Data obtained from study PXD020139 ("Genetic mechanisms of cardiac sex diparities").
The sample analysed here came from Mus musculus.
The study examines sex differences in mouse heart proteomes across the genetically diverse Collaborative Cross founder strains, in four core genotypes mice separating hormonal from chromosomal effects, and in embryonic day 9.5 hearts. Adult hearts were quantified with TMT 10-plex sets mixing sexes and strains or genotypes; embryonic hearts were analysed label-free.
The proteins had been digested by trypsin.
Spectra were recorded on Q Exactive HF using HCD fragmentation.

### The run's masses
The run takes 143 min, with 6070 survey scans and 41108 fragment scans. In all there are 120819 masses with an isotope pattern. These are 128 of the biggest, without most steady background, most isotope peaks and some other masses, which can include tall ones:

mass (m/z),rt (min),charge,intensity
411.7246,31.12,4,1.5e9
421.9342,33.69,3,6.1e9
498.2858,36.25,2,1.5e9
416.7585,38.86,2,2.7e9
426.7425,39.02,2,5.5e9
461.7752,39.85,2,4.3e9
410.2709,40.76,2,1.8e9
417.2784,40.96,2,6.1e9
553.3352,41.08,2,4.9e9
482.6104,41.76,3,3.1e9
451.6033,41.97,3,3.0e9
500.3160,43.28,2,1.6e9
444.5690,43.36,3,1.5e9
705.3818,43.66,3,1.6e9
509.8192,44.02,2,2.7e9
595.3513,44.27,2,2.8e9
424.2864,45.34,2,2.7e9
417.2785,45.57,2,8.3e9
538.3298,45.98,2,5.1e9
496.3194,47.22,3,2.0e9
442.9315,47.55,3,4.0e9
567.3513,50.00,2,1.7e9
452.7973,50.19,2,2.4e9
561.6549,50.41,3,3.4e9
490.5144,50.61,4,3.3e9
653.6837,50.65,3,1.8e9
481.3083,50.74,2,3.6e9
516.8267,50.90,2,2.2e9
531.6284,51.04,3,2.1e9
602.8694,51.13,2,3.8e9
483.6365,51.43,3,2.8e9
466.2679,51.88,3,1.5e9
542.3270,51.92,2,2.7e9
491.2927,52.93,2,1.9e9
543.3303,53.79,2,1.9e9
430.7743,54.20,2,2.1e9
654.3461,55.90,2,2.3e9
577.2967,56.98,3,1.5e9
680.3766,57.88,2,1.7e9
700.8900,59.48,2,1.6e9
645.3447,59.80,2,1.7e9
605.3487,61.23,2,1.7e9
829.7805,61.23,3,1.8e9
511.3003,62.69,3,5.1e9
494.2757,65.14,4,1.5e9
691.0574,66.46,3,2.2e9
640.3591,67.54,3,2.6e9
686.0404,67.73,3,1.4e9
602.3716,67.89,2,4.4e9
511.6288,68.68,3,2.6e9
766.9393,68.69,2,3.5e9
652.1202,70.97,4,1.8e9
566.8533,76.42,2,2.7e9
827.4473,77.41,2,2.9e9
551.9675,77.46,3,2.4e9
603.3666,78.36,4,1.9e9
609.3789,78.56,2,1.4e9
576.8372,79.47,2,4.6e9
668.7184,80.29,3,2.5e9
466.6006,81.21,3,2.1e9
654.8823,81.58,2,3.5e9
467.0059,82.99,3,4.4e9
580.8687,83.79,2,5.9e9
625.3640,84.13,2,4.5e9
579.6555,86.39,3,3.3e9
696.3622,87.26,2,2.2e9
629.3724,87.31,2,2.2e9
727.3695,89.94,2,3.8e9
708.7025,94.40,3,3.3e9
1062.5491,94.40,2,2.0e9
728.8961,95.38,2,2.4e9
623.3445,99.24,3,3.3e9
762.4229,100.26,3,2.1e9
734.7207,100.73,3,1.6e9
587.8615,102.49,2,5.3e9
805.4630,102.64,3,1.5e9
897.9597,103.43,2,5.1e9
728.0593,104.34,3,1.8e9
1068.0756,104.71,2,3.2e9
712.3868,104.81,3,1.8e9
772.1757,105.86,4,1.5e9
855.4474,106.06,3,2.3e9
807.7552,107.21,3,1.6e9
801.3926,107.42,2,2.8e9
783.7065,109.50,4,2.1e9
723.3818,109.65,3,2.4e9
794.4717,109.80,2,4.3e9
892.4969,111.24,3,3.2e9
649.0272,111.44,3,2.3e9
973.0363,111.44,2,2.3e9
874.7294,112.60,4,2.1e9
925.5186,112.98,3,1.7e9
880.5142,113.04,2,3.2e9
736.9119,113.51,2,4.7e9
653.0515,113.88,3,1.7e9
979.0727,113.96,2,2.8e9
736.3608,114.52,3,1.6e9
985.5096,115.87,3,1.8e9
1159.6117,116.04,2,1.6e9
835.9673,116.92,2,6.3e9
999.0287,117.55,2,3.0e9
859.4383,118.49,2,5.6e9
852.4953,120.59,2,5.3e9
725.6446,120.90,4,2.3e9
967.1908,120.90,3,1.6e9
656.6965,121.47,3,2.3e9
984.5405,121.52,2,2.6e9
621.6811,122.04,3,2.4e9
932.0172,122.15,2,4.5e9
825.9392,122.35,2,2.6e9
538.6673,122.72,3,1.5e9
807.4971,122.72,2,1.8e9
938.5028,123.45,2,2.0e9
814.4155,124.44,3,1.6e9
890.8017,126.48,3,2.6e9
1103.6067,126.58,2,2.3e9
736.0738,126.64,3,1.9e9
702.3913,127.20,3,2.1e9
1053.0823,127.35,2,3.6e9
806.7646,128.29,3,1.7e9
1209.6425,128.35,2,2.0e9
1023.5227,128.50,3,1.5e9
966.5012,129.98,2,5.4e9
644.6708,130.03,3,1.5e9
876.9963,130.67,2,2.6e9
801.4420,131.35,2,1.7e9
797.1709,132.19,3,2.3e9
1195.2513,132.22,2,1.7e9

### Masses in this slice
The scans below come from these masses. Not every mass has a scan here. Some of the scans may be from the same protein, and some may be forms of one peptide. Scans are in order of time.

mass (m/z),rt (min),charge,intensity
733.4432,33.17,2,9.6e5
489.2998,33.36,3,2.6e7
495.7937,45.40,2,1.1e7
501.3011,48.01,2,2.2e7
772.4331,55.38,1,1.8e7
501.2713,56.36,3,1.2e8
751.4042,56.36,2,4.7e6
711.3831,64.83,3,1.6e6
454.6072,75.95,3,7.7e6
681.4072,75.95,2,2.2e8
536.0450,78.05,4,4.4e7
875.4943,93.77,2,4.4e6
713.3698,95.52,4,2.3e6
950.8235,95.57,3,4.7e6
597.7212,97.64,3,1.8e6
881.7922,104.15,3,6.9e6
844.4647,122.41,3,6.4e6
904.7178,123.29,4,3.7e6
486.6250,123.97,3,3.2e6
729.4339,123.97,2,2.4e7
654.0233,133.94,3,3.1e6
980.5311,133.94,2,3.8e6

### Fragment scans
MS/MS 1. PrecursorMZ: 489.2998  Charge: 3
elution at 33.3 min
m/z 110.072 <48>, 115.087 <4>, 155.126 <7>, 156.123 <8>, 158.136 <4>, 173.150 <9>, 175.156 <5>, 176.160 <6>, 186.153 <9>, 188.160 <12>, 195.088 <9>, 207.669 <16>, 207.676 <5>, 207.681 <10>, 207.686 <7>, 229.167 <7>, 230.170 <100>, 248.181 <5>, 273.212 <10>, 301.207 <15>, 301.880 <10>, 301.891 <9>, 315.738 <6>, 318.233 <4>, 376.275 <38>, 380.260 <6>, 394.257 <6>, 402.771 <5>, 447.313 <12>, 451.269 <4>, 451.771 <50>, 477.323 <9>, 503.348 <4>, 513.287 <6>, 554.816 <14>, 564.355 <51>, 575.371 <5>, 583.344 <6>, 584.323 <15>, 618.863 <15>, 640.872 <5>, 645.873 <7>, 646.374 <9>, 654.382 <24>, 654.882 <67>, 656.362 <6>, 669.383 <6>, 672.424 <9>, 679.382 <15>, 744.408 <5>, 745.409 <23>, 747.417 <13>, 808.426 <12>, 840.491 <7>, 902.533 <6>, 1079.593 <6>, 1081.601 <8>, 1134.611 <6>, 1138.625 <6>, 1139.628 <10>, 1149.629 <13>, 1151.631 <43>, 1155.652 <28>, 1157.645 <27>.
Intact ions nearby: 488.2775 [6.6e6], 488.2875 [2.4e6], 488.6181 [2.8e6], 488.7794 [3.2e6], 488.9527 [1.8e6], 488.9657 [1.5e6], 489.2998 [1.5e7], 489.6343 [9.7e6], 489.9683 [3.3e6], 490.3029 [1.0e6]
Candidate sequences:
* [TMT6plex]-AK[TMT6plex]EDSTK[TMT6plex] (confidence 0.99)
Peak identities:
230.170	intact tag
564.355	y3
451.771	b4++
376.275	y1
301.207	b1
679.382	y4
808.426	y5
273.212	a1
477.323	y2
902.533	b4
394.257	b3++
583.344	y6++

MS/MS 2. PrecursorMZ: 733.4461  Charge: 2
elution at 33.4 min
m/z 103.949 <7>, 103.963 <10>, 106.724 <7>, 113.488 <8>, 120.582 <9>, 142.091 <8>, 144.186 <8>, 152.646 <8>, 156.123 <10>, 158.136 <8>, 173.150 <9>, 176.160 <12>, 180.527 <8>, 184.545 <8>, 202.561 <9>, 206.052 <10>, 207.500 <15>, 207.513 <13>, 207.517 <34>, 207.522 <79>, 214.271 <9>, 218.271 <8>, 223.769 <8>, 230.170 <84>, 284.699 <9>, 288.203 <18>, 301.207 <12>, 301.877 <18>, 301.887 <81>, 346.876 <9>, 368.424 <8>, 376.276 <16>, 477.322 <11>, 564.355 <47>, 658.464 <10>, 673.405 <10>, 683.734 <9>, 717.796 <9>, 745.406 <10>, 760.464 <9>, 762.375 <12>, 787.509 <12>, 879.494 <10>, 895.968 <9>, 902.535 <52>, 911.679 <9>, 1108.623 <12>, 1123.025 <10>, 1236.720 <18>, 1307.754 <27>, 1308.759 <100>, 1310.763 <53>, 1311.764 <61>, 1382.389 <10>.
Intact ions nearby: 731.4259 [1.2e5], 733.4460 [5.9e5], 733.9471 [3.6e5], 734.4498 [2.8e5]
Same neutral mass as scan 1, at another charge and at about the same time. Recurring here: that scan's b1, b4, y1, y2 and y3.
Candidate sequences:
* [TMT6plex]-AK[TMT6plex]EDSTK[TMT6plex] (confidence 0.90)
Peak identities:
230.170	intact tag
902.535	b4
564.355	y3
376.276	y1
301.207	b1
787.509	b3
477.322	y2
658.464	b2

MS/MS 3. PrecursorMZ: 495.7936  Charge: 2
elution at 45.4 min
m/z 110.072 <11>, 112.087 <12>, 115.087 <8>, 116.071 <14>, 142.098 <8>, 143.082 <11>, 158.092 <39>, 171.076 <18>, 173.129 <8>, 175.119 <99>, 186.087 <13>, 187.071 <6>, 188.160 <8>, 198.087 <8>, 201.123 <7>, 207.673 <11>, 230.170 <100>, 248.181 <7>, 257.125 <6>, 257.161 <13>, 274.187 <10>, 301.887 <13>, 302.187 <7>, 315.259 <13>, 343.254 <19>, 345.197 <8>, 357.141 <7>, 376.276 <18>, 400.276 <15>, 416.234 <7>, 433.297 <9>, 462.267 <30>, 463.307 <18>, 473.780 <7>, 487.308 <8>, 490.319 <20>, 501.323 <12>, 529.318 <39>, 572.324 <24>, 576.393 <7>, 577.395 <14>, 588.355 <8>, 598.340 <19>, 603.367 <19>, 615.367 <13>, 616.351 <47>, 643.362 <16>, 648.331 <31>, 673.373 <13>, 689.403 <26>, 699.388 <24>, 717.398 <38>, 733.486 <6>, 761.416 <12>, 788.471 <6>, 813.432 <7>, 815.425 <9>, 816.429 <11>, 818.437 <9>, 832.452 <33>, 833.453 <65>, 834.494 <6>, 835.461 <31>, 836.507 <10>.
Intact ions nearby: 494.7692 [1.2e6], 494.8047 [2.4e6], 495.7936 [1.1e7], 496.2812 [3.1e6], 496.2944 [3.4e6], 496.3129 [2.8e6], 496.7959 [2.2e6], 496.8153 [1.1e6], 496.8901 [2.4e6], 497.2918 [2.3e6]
Candidate sequences:
* [TMT6plex]-LGESTVR (confidence 0.98)
Peak identities:
230.170	intact tag
175.119	y1
616.351	b4
158.092	y1-NH3
529.318	b3
717.398	b5
648.331	y6
462.267	y4
689.403	a5
699.388	b5-H2O
598.340	b4-H2O
343.254	b1
400.276	b2
315.259	a1
257.161	y2-NH3
112.087	immonium R-NH3
501.323	a3
274.187	y2
588.355	a4

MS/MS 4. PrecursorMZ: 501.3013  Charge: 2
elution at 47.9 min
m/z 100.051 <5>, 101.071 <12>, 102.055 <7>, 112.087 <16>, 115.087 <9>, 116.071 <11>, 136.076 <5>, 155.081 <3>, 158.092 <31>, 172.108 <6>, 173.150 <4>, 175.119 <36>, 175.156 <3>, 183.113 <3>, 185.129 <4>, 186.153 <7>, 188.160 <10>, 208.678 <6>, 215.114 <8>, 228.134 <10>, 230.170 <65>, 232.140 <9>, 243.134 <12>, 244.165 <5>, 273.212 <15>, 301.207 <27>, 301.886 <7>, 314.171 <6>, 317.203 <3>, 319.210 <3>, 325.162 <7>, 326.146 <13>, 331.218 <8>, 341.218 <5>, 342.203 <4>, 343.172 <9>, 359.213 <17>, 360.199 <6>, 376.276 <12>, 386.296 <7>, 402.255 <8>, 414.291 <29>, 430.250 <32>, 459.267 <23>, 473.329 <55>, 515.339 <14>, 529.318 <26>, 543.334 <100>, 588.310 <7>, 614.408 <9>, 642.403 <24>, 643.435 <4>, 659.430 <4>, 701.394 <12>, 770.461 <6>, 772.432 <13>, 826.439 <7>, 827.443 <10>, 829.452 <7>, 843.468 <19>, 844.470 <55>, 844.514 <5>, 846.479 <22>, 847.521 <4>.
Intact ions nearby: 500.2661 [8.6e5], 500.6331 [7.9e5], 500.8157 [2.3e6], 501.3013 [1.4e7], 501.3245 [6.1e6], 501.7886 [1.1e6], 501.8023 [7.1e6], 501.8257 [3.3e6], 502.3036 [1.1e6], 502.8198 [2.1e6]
Candidate sequences:
* [TMT6plex]-ALEVQGR (confidence 0.99)
Peak identities:
543.334	b3
230.170	intact tag
175.119	y1
158.092	y1-NH3
414.291	b2
301.207	b1
642.403	b4
459.267	y4
112.087	immonium R-NH3
273.212	a1
515.339	a3
701.394	y6
101.071	immonium Q
232.140	y2
343.172	y3-NH3
614.408	a4
215.114	y2-NH3
588.310	y5
102.055	immonium E
386.296	a2
770.461	b5
360.199	y3
342.203	internal-LEV

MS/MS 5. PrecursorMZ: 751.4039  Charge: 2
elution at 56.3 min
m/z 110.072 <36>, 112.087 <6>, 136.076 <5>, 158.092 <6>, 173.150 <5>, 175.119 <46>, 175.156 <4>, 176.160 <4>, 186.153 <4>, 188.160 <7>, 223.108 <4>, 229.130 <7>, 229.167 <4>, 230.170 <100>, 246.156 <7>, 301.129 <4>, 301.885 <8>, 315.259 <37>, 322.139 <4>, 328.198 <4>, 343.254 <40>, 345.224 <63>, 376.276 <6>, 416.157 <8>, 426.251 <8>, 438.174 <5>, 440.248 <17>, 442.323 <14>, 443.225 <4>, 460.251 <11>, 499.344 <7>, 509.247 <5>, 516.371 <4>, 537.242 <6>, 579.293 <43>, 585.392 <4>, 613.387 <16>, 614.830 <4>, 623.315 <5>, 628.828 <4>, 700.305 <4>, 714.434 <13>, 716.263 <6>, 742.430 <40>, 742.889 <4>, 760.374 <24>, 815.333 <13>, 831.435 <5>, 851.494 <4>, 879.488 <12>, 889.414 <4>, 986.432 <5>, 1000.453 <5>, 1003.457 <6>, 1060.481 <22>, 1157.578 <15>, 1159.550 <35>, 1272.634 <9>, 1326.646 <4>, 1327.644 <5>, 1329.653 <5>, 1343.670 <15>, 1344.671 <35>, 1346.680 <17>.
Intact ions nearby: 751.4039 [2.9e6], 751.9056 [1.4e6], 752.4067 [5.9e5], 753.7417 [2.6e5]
Candidate sequences:
* [TMT6plex]-IVGNEHYDVAR (confidence 0.99)
Peak identities:
230.170	intact tag
345.224	y3
175.119	y1
579.293	b8++
742.430	b5
343.254	b1
315.259	a1
110.072	immonium H
1159.550	y10
760.374	y6
1060.481	y9
440.248	b6++
613.387	b4
1157.578	b8
442.323	b2
714.434	a5
879.488	b6
460.251	y4
416.157	internal-HYD
246.156	y2
229.130	y2-NH3
499.344	b3
1003.457	y8
112.087	immonium R-NH3
158.092	y1-NH3
623.315	y5
136.076	immonium Y
438.174	internal-GNEH
986.432	y8-NH3
889.414	y7
628.828	b9++
851.494	a6
742.889	precursor-NH3++
301.129	internal-HY
443.225	y4-NH3
585.392	a4
328.198	y3-NH3

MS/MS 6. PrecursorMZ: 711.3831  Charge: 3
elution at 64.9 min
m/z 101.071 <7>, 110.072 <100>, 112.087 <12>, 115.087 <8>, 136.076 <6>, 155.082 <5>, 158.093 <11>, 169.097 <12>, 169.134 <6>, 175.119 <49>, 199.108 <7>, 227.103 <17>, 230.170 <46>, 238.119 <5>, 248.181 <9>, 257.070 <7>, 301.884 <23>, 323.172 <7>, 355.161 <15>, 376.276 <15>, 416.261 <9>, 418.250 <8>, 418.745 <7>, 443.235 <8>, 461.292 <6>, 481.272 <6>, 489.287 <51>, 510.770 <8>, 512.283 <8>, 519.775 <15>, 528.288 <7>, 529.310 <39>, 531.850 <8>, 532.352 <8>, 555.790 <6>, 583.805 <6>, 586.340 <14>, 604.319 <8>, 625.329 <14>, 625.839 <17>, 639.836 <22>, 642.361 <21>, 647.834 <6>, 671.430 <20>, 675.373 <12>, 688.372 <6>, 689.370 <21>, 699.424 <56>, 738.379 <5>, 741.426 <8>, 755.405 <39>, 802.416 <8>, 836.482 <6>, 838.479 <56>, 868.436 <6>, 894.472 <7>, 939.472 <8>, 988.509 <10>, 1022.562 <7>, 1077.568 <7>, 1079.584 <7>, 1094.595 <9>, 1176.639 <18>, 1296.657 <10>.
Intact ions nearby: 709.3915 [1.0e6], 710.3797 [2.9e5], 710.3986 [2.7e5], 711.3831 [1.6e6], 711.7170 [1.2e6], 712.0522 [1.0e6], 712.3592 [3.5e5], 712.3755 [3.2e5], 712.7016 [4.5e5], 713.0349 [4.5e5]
Candidate sequences:
* [TMT6plex]-STAPLHSDQQPVPEQLR (confidence 0.99)
Peak identities:
110.072	immonium H
838.479	y7
699.424	b5
489.287	b3
175.119	y1
230.170	intact tag
642.361	y5
671.430	a5
227.103	internal-PE
355.161	internal-PEQ
519.775	b8++
625.329	y5-NH3
586.340	b4
112.087	immonium R-NH3
169.097	internal-AP
158.093	y1-NH3
1296.657	y11
416.261	y3
1094.595	y9
510.770	b8-H2O++
418.250	b2
741.426	y6
101.071	immonium Q
199.108	internal-PE-CO
1077.568	y9-NH3
418.745	b6++
836.482	b6
647.834	b10++
583.805	b9++
461.292	a3

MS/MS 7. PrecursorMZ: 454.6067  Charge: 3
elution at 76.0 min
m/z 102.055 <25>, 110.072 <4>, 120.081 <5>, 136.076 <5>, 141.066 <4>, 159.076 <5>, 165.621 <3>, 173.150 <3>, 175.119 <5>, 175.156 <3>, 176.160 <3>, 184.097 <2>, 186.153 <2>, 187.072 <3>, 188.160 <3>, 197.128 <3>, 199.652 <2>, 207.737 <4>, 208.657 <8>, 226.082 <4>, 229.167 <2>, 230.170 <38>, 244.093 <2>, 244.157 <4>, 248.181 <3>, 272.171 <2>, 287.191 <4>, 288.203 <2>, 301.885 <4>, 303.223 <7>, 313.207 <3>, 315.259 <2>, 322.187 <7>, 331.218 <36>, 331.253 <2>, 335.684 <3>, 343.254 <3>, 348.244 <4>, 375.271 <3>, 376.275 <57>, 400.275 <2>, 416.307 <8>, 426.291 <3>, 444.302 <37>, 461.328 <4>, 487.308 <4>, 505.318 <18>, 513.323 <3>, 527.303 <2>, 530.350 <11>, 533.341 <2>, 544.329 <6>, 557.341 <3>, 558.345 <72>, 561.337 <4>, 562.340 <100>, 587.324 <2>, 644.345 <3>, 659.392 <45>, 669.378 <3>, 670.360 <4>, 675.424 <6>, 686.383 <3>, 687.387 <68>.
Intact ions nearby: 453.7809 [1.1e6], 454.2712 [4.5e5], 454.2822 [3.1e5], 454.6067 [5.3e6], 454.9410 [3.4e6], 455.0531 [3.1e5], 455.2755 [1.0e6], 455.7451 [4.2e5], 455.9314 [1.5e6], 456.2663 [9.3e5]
Candidate sequences:
* [TMT6plex]-TINELGEK[TMT6plex] (confidence 0.99)
Peak identities:
562.340	y3
558.345	b3
687.387	b4
376.275	y1
659.392	a4
230.170	intact tag
444.302	b2
331.218	b1
102.055	immonium E
505.318	y2
530.350	a3
416.307	a2
303.223	a1
675.424	y4
544.329	y3-H2O
159.076	internal-GE-CO
487.308	y2-H2O
244.157	y2-H2O++
226.082	internal-NE-H2O
670.360	b4-NH3
669.378	b4-H2O
426.291	b2-H2O
187.072	internal-GE
244.093	internal-NE

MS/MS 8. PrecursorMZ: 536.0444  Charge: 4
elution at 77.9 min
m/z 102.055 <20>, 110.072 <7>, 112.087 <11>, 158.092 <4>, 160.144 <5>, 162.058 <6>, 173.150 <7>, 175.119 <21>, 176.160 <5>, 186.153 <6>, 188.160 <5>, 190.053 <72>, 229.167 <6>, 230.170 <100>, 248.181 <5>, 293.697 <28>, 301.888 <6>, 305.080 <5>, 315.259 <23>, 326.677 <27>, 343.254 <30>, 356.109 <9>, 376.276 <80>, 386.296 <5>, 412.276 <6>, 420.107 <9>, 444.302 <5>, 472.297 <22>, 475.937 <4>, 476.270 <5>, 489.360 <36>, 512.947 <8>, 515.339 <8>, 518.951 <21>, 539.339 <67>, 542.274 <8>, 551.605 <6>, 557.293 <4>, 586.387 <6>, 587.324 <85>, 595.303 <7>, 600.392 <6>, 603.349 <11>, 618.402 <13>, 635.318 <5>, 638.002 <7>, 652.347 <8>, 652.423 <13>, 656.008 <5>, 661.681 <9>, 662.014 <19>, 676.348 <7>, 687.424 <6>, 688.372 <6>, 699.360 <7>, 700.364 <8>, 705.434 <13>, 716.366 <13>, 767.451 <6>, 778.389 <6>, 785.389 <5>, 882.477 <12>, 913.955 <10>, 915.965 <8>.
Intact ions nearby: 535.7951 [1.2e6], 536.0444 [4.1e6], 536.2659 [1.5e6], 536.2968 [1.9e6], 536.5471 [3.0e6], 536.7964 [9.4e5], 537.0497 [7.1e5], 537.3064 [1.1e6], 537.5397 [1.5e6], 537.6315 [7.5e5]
Candidate sequences: none found

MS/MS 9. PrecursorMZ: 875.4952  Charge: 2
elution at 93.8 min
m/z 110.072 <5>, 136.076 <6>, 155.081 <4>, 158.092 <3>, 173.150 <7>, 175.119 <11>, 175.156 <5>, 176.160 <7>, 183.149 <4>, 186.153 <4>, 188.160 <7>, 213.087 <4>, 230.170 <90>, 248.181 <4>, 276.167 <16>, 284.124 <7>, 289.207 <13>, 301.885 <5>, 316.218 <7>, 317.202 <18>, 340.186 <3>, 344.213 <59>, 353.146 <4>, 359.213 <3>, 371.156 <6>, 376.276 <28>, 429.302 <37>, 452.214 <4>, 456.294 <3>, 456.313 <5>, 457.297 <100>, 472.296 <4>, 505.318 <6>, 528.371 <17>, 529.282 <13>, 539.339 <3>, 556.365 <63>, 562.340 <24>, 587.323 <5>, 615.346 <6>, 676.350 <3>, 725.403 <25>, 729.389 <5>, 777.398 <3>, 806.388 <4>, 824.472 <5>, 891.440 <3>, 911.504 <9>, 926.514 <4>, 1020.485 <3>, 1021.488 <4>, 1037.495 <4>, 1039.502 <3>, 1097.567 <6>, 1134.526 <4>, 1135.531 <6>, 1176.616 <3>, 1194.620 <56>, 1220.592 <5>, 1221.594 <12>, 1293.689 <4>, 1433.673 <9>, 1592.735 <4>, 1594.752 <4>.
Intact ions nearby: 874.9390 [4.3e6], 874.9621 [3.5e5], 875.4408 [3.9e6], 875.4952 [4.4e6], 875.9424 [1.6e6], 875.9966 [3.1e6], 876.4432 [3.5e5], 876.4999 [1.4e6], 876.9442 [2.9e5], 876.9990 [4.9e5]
Candidate sequences:
* [TMT6plex]-NLVPGESVYGEK[TMT6plex] (confidence 0.99)
Peak identities:
457.297	b2
230.170	intact tag
556.365	b3
344.213	b1
1194.620	y9
429.302	a2
376.276	y1
725.403	y4
562.340	y3
528.371	a3
911.504	y6
316.218	a1
284.124	internal-PGE
505.318	y2
136.076	immonium Y
371.156	internal-PGES
1097.567	y8
824.472	y5
1293.689	y10
926.514	b7
155.081	internal-PG
1176.616	y9-H2O
539.339	b3-NH3
Further peaks fit a co-eluting peptide: [TMT6plex]-SPDFTNENPLETR/2 at m/z 874.94, with y1 175.119, y2 276.167, b3 529.282, y5 615.346, b4 676.350, y6 729.389, b5 777.398, b6 891.440, b7 1020.485, b8 1134.526, y10 1220.592

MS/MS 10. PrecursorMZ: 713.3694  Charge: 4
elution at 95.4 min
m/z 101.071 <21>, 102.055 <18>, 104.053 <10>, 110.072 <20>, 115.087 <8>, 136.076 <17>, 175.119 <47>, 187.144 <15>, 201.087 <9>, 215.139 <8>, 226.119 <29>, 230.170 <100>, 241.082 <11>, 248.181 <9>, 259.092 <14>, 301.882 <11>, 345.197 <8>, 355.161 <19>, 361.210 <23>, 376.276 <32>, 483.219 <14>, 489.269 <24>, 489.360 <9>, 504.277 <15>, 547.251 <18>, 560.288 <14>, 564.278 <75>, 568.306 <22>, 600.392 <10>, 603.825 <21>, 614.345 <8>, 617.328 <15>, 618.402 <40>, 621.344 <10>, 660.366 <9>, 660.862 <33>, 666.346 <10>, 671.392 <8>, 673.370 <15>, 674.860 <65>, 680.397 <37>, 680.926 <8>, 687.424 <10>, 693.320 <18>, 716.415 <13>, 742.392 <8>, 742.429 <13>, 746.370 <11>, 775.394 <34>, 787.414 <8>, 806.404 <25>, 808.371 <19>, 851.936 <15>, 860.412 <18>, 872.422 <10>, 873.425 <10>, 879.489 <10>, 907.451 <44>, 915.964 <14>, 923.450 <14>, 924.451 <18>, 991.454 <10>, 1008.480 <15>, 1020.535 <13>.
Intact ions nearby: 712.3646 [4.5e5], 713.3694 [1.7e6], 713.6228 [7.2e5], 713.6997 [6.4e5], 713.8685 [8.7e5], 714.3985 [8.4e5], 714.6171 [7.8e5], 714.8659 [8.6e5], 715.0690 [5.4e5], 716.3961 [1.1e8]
Candidate sequences:
* [TMT6plex]-MQQENMK[TMT6plex]PQEQLTLEPYER (confidence 0.99)
Peak identities:
230.170	intact tag
564.278	y4
674.860	b7++
175.119	y1
907.451	y7
806.404	y6
489.269	b2
361.210	b1
101.071	immonium Q
355.161	internal-PQE
860.412	b5
102.055	immonium E
693.320	y5
547.251	y4-NH3
136.076	immonium Y
617.328	b3
851.936	b10++
483.219	internal-PQEQ
915.964	b11++
1020.535	y8
746.370	b4
991.454	b6
104.053	immonium M
666.346	b7-NH3++
787.414	b9++

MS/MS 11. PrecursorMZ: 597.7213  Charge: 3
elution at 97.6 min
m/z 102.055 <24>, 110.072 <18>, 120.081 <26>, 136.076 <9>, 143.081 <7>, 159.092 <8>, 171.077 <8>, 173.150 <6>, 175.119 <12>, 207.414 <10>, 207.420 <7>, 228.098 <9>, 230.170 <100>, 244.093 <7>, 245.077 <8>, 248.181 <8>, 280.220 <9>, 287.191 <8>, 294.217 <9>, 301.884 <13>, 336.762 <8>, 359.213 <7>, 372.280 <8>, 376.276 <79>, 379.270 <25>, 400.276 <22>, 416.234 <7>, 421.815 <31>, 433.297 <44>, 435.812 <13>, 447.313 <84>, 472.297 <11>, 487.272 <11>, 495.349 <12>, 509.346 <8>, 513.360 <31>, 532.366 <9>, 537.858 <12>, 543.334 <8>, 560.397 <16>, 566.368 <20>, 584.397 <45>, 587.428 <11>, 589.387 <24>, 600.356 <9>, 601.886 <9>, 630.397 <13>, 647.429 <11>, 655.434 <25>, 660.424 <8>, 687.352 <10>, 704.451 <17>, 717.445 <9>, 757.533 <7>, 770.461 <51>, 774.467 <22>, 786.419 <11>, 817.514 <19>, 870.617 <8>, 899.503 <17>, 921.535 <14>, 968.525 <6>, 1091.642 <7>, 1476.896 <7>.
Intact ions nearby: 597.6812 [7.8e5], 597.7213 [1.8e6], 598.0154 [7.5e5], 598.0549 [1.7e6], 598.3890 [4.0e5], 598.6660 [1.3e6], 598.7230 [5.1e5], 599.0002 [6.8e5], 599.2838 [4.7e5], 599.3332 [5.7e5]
Candidate sequences:
* [TMT6plex]-K[TMT6plex]IGLFGGAGVGK[TMT6plex] (confidence 0.99)
Peak identities:
230.170	intact tag
376.276	y1
433.297	y2
120.081	immonium F
379.270	b3++
589.387	y4
774.467	y7
566.368	b7++
921.535	y8
630.397	b9++
435.812	b4++
537.858	b6++
587.428	b1
294.217	b1++
717.445	y6
601.886	b8++
532.366	y3
509.346	b5++
870.617	b4
660.424	y5
757.533	b3
1091.642	y10

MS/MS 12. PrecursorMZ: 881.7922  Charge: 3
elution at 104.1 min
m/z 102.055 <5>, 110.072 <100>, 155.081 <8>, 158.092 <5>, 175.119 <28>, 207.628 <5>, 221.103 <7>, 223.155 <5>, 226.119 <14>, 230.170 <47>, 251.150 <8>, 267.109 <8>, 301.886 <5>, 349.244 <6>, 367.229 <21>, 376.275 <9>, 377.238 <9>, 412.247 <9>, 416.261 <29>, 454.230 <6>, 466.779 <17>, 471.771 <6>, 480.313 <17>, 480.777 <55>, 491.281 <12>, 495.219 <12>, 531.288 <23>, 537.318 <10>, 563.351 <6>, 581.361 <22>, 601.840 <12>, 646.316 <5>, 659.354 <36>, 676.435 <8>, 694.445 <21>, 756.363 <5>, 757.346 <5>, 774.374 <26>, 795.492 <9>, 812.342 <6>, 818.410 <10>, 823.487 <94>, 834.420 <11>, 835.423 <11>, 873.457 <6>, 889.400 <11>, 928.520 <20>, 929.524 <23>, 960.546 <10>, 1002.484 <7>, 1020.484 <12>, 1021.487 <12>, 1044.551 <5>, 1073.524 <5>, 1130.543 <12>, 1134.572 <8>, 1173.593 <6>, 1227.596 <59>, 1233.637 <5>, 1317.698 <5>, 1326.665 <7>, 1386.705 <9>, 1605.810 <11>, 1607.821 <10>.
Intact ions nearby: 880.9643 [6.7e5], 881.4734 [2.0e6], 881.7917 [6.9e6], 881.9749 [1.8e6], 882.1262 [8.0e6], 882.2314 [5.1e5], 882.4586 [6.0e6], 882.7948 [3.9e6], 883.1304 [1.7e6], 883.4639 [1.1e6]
Candidate sequences:
* [TMT6plex]-HITLEHLEDVPGALDQDDLQR (confidence 0.99)
Peak identities:
110.072	immonium H
823.487	b5
1227.596	y11
480.777	b6++
230.170	intact tag
659.354	b9++
416.261	y3
175.119	y1
774.374	y6
531.288	y4
581.361	b3
694.445	b4
367.229	b1
480.313	b2
226.119	internal-PGA
1130.543	y10
601.840	b8++
495.219	internal-HLED
889.400	y7
537.318	b7++
960.546	b6
795.492	a5
412.247	b5++
251.150	internal-HL
267.109	internal-EH
155.081	internal-PG
676.435	b4-H2O
1326.665	y12
1002.484	y8
454.230	internal-PGALD
471.771	b6-H2O++
563.351	b3-H2O
757.346	y6-NH3
1317.698	b9
646.316	y5
102.055	immonium E
756.363	y6-H2O
223.155	internal-HL-CO
1073.524	y9
158.092	y1-NH3

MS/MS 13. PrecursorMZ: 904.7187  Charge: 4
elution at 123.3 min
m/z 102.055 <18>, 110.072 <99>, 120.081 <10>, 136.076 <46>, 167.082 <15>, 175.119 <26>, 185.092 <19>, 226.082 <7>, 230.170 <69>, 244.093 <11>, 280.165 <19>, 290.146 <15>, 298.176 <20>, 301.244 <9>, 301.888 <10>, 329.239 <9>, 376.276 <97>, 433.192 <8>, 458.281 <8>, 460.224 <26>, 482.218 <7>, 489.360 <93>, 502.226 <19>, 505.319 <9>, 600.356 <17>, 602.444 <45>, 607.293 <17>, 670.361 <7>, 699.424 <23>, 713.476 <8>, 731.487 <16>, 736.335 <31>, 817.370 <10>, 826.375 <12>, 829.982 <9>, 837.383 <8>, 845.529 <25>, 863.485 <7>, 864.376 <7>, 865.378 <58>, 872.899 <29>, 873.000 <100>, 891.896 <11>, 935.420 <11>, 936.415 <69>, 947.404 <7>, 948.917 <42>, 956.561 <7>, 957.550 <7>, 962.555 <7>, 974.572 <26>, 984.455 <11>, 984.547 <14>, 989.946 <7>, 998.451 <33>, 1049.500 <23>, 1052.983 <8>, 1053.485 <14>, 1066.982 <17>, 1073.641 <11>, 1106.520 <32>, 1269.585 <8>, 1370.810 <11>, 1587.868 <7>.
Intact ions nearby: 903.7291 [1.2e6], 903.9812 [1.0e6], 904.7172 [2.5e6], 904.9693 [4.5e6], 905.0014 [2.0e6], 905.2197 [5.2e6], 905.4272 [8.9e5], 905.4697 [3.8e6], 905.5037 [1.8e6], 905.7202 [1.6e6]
Candidate sequences:
* [TMT6plex]-DDFEEALGYTGSHMNVHLPSLVENEILK[TMT6plex] (confidence 0.99)
Peak identities:
110.072	immonium H
376.276	y1
489.360	y2
230.170	intact tag
936.415	b6
865.378	b5
136.076	immonium Y
602.444	y3
948.917	b15++
998.451	b16++
1106.520	b8
736.335	b4
974.572	y6
460.224	b2
845.529	y5
1049.500	b7
298.176	internal-LPS
185.092	internal-PS
280.165	internal-LPS-H2O
102.055	immonium E
1066.982	b17++
607.293	b3
731.487	y4
167.082	internal-PS-H2O
826.375	b13++
891.896	b14++
1370.810	y10
244.093	internal-EN
1073.641	y7
120.081	immonium F
817.370	b13-H2O++
713.476	y4-H2O
1269.585	b9
837.383	a5
482.218	internal-HMNV
956.561	y6-H2O
957.550	y6-NH3
226.082	internal-EN-H2O
989.946	b16-NH3++

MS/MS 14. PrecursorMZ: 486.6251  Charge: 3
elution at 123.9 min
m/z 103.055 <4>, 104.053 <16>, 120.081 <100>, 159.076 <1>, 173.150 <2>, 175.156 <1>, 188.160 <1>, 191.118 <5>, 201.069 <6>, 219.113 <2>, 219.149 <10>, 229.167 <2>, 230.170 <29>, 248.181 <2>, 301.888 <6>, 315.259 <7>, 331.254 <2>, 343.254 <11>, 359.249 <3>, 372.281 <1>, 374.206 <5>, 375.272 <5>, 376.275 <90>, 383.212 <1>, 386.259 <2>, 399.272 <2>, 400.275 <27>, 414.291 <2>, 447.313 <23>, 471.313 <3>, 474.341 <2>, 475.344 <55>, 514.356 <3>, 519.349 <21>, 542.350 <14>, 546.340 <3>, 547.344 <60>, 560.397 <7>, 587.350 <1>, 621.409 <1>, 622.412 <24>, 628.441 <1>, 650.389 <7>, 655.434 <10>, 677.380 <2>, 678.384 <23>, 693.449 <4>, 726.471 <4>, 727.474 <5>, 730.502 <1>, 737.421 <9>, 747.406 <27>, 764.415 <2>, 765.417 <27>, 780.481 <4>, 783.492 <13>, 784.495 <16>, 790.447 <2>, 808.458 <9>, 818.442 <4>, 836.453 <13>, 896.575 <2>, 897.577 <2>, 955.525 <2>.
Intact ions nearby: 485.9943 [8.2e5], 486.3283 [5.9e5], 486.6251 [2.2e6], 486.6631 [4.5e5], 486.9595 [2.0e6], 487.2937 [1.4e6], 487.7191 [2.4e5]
Candidate sequences:
* [TMT6plex]-LGFMSAFVK[TMT6plex] (confidence 0.99)
Peak identities:
120.081	immonium F
376.275	y1
547.344	b3
475.344	y2
230.170	intact tag
400.275	b2
765.417	b5
747.406	b5-H2O
622.412	y3
678.384	b4
519.349	a3
104.053	immonium M
836.453	b6
343.254	b1
808.458	a6
737.421	a5
650.389	a4
315.259	a1
191.118	internal-AF-CO
693.449	y4
780.481	y5
818.442	b6-H2O
359.249	y1-NH3
219.113	internal-AF
159.076	internal-SA
372.281	a2

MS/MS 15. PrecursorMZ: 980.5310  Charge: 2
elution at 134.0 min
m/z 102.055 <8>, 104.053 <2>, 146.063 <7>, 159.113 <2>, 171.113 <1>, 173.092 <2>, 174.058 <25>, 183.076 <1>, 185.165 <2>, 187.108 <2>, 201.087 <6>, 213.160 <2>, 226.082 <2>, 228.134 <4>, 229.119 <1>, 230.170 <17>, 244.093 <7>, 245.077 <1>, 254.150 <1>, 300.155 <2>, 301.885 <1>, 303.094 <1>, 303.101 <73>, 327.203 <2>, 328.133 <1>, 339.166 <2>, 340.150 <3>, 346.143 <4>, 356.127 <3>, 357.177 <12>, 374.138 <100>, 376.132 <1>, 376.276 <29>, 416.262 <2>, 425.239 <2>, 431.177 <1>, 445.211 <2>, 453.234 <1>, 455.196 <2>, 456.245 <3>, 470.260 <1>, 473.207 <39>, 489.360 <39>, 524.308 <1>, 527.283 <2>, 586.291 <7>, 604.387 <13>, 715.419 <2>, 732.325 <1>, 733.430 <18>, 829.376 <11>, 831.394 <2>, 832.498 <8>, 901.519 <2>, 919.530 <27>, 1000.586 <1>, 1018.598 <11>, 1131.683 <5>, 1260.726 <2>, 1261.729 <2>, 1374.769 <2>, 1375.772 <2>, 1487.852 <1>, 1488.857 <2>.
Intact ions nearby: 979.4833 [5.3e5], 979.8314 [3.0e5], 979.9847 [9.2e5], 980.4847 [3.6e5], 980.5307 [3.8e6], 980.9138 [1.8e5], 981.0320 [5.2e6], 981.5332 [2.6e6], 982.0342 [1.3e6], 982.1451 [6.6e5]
Candidate sequences:
* [Acetyl]-MEAVLNELVSVEDLK[TMT6plex] (confidence 0.99)
Peak identities:
374.138	b3
303.101	b2
473.207	b4
489.360	y2
376.276	y1
919.530	y6
174.058	b1
733.430	y4
230.170	intact tag
604.387	y3
357.177	internal-LNE
829.376	b7
1018.598	y7
102.055	immonium E
832.498	y5
244.093	internal-NE
586.291	b5
146.063	a1
201.087	internal-EA
1131.683	y8
228.134	internal-LN
346.143	a3
456.245	internal-VLNE
356.127	b3-H2O
445.211	a4
715.419	y4-H2O
300.155	internal-EAV
1375.772	y10 13C
1261.729	y9 13C
104.053	immonium M
1374.769	y10
213.160	internal-VL
901.519	y6-H2O
1488.857	y11 13C
187.108	internal-VS
226.082	internal-NE-H2O
185.165	internal-VL-CO
1260.726	y9
327.203	internal-VLN
455.196	b4-H2O
339.166	internal-LNE-H2O
159.113	internal-VS-CO
173.092	internal-EA-CO
245.077	internal-ED
431.177	internal-SVED
183.076	internal-EA-H2O
470.260	internal-LNEL
1487.852	y11
171.113	internal-AV
1000.586	y7-H2O
229.119	internal-VE

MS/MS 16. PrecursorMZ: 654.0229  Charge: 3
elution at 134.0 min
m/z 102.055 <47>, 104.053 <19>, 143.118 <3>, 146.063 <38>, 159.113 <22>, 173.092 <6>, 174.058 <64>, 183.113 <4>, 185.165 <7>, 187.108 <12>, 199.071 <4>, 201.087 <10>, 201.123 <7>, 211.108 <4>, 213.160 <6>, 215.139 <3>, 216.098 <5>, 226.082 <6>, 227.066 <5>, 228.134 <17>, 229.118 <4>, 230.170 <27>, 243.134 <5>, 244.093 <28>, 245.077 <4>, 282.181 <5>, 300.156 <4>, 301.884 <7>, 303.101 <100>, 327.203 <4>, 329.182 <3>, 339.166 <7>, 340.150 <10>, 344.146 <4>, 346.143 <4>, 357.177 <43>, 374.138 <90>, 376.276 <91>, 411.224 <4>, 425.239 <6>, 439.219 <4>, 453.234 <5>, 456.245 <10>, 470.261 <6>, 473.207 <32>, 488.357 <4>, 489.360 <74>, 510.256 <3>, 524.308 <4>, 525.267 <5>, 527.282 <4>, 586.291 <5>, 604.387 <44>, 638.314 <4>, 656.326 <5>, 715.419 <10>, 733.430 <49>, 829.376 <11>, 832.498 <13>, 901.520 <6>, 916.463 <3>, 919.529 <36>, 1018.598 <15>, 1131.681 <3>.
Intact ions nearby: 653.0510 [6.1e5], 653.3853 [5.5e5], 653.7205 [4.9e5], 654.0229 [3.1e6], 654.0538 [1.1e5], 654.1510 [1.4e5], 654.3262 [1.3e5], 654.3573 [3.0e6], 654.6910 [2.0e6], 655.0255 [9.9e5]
The same neutral mass as scan 15, at another charge and at about the same time. Recurring here: scan 15's y1, y2, y3, y4, y5, y6, y7 and y8.
Candidate sequences:
* [Acetyl]-MEAVLNELVSVEDLK[TMT6plex] (confidence 0.99)
Peak identities:
303.101	b2
376.276	y1
374.138	b3
489.360	y2
174.058	b1
733.430	y4
102.055	immonium E
604.387	y3
357.177	internal-LNE
146.063	a1
919.529	y6
473.207	b4
244.093	internal-NE
230.170	intact tag
159.113	internal-VS-CO
104.053	immonium M
228.134	internal-LN
1018.598	y7
832.498	y5
187.108	internal-VS
829.376	b7
201.087	internal-EA
715.419	y4-H2O
456.245	internal-VLNE
339.166	internal-LNE-H2O
201.123	internal-VE-CO
185.165	internal-VL-CO
213.160	internal-VL
226.082	internal-NE-H2O
901.520	y6-H2O
470.261	internal-LNEL
173.092	internal-EA-CO
216.098	internal-NE-CO
586.291	b5
227.066	internal-ED-H2O
243.134	internal-EL
327.203	internal-VLN
229.118	internal-VE
346.143	a3
300.156	internal-EAV
245.077	internal-ED
211.108	internal-VE-H2O
344.146	internal-VED
215.139	internal-EL-CO
1131.681	y8

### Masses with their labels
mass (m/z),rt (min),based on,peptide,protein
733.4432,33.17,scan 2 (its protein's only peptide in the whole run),[TMT6plex]-AK[TMT6plex]EDSTK[TMT6plex],Timm21 (rests on one peptide)
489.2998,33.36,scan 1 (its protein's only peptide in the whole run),[TMT6plex]-AK[TMT6plex]EDSTK[TMT6plex],Timm21 (rests on one peptide)
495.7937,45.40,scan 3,[TMT6plex]-LGESTVR,Atp5f1b (or a close relative)
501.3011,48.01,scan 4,[TMT6plex]-ALEVQGR,Atp5f1b
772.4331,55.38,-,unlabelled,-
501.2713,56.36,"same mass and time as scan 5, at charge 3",[TMT6plex]-IVGNEHYDVAR,Atp5f1b
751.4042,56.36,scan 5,[TMT6plex]-IVGNEHYDVAR,Atp5f1b
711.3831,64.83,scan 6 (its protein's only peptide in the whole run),[TMT6plex]-STAPLHSDQQPVPEQLR,Dgkz (rests on one peptide)
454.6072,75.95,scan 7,[TMT6plex]-TINELGEK[TMT6plex],Dlst
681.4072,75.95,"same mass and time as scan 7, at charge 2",[TMT6plex]-TINELGEK[TMT6plex],Dlst
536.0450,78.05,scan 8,unlabelled,-
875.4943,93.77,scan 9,[TMT6plex]-NLVPGESVYGEK[TMT6plex],Fbl
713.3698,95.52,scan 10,[TMT6plex]-MQQENMK[TMT6plex]PQEQLTLEPYER,Fbl
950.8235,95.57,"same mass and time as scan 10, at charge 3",[TMT6plex]-MQQENMK[TMT6plex]PQEQLTLEPYER,Fbl
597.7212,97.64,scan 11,[TMT6plex]-K[TMT6plex]IGLFGGAGVGK[TMT6plex],Atp5f1b
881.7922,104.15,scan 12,[TMT6plex]-HITLEHLEDVPGALDQDDLQR,Ank2
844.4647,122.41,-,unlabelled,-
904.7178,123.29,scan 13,[TMT6plex]-DDFEEALGYTGSHMNVHLPSLVENEILK[TMT6plex],Ank2
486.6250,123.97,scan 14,[TMT6plex]-LGFMSAFVK[TMT6plex],Dlst
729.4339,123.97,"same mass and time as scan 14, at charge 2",[TMT6plex]-LGFMSAFVK[TMT6plex],Dlst
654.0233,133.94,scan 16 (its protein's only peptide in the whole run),[Acetyl]-MEAVLNELVSVEDLK[TMT6plex],Fis1 (rests on one peptide)
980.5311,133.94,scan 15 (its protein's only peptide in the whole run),[Acetyl]-MEAVLNELVSVEDLK[TMT6plex],Fis1 (rests on one peptide)

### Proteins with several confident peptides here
- Scans 3, 4, 5 and 11: 4 peptides of ATP synthase F(1) complex catalytic subunit beta, mitochondrial (Atp5f1b, P56480). These scans cover residues 85-91, 103-109, 201-212 and 412-422 of its 529 residues. 1 of the peptides could also come from a close relative.
- Scans 7 and 14: 2 peptides of Dihydrolipoyllysine-residue succinyltransferase component of 2-oxoglutarate dehydrogenase complex, mitochondrial (Dlst, Q9D2G2). These scans cover residues 279-287 and 347-354 of its 454 residues.
- Scans 9 and 10: 2 peptides of rRNA 2'-O-methyltransferase fibrillarin (Fbl, P35550). These scans cover residues 116-127 and 292-310 of its 327 residues.
- Scans 12 and 13: 2 peptides of Ankyrin 2, brain (Ank2, S4R2Q9). These scans cover residues 326-353 and 382-402 of its 421 residues.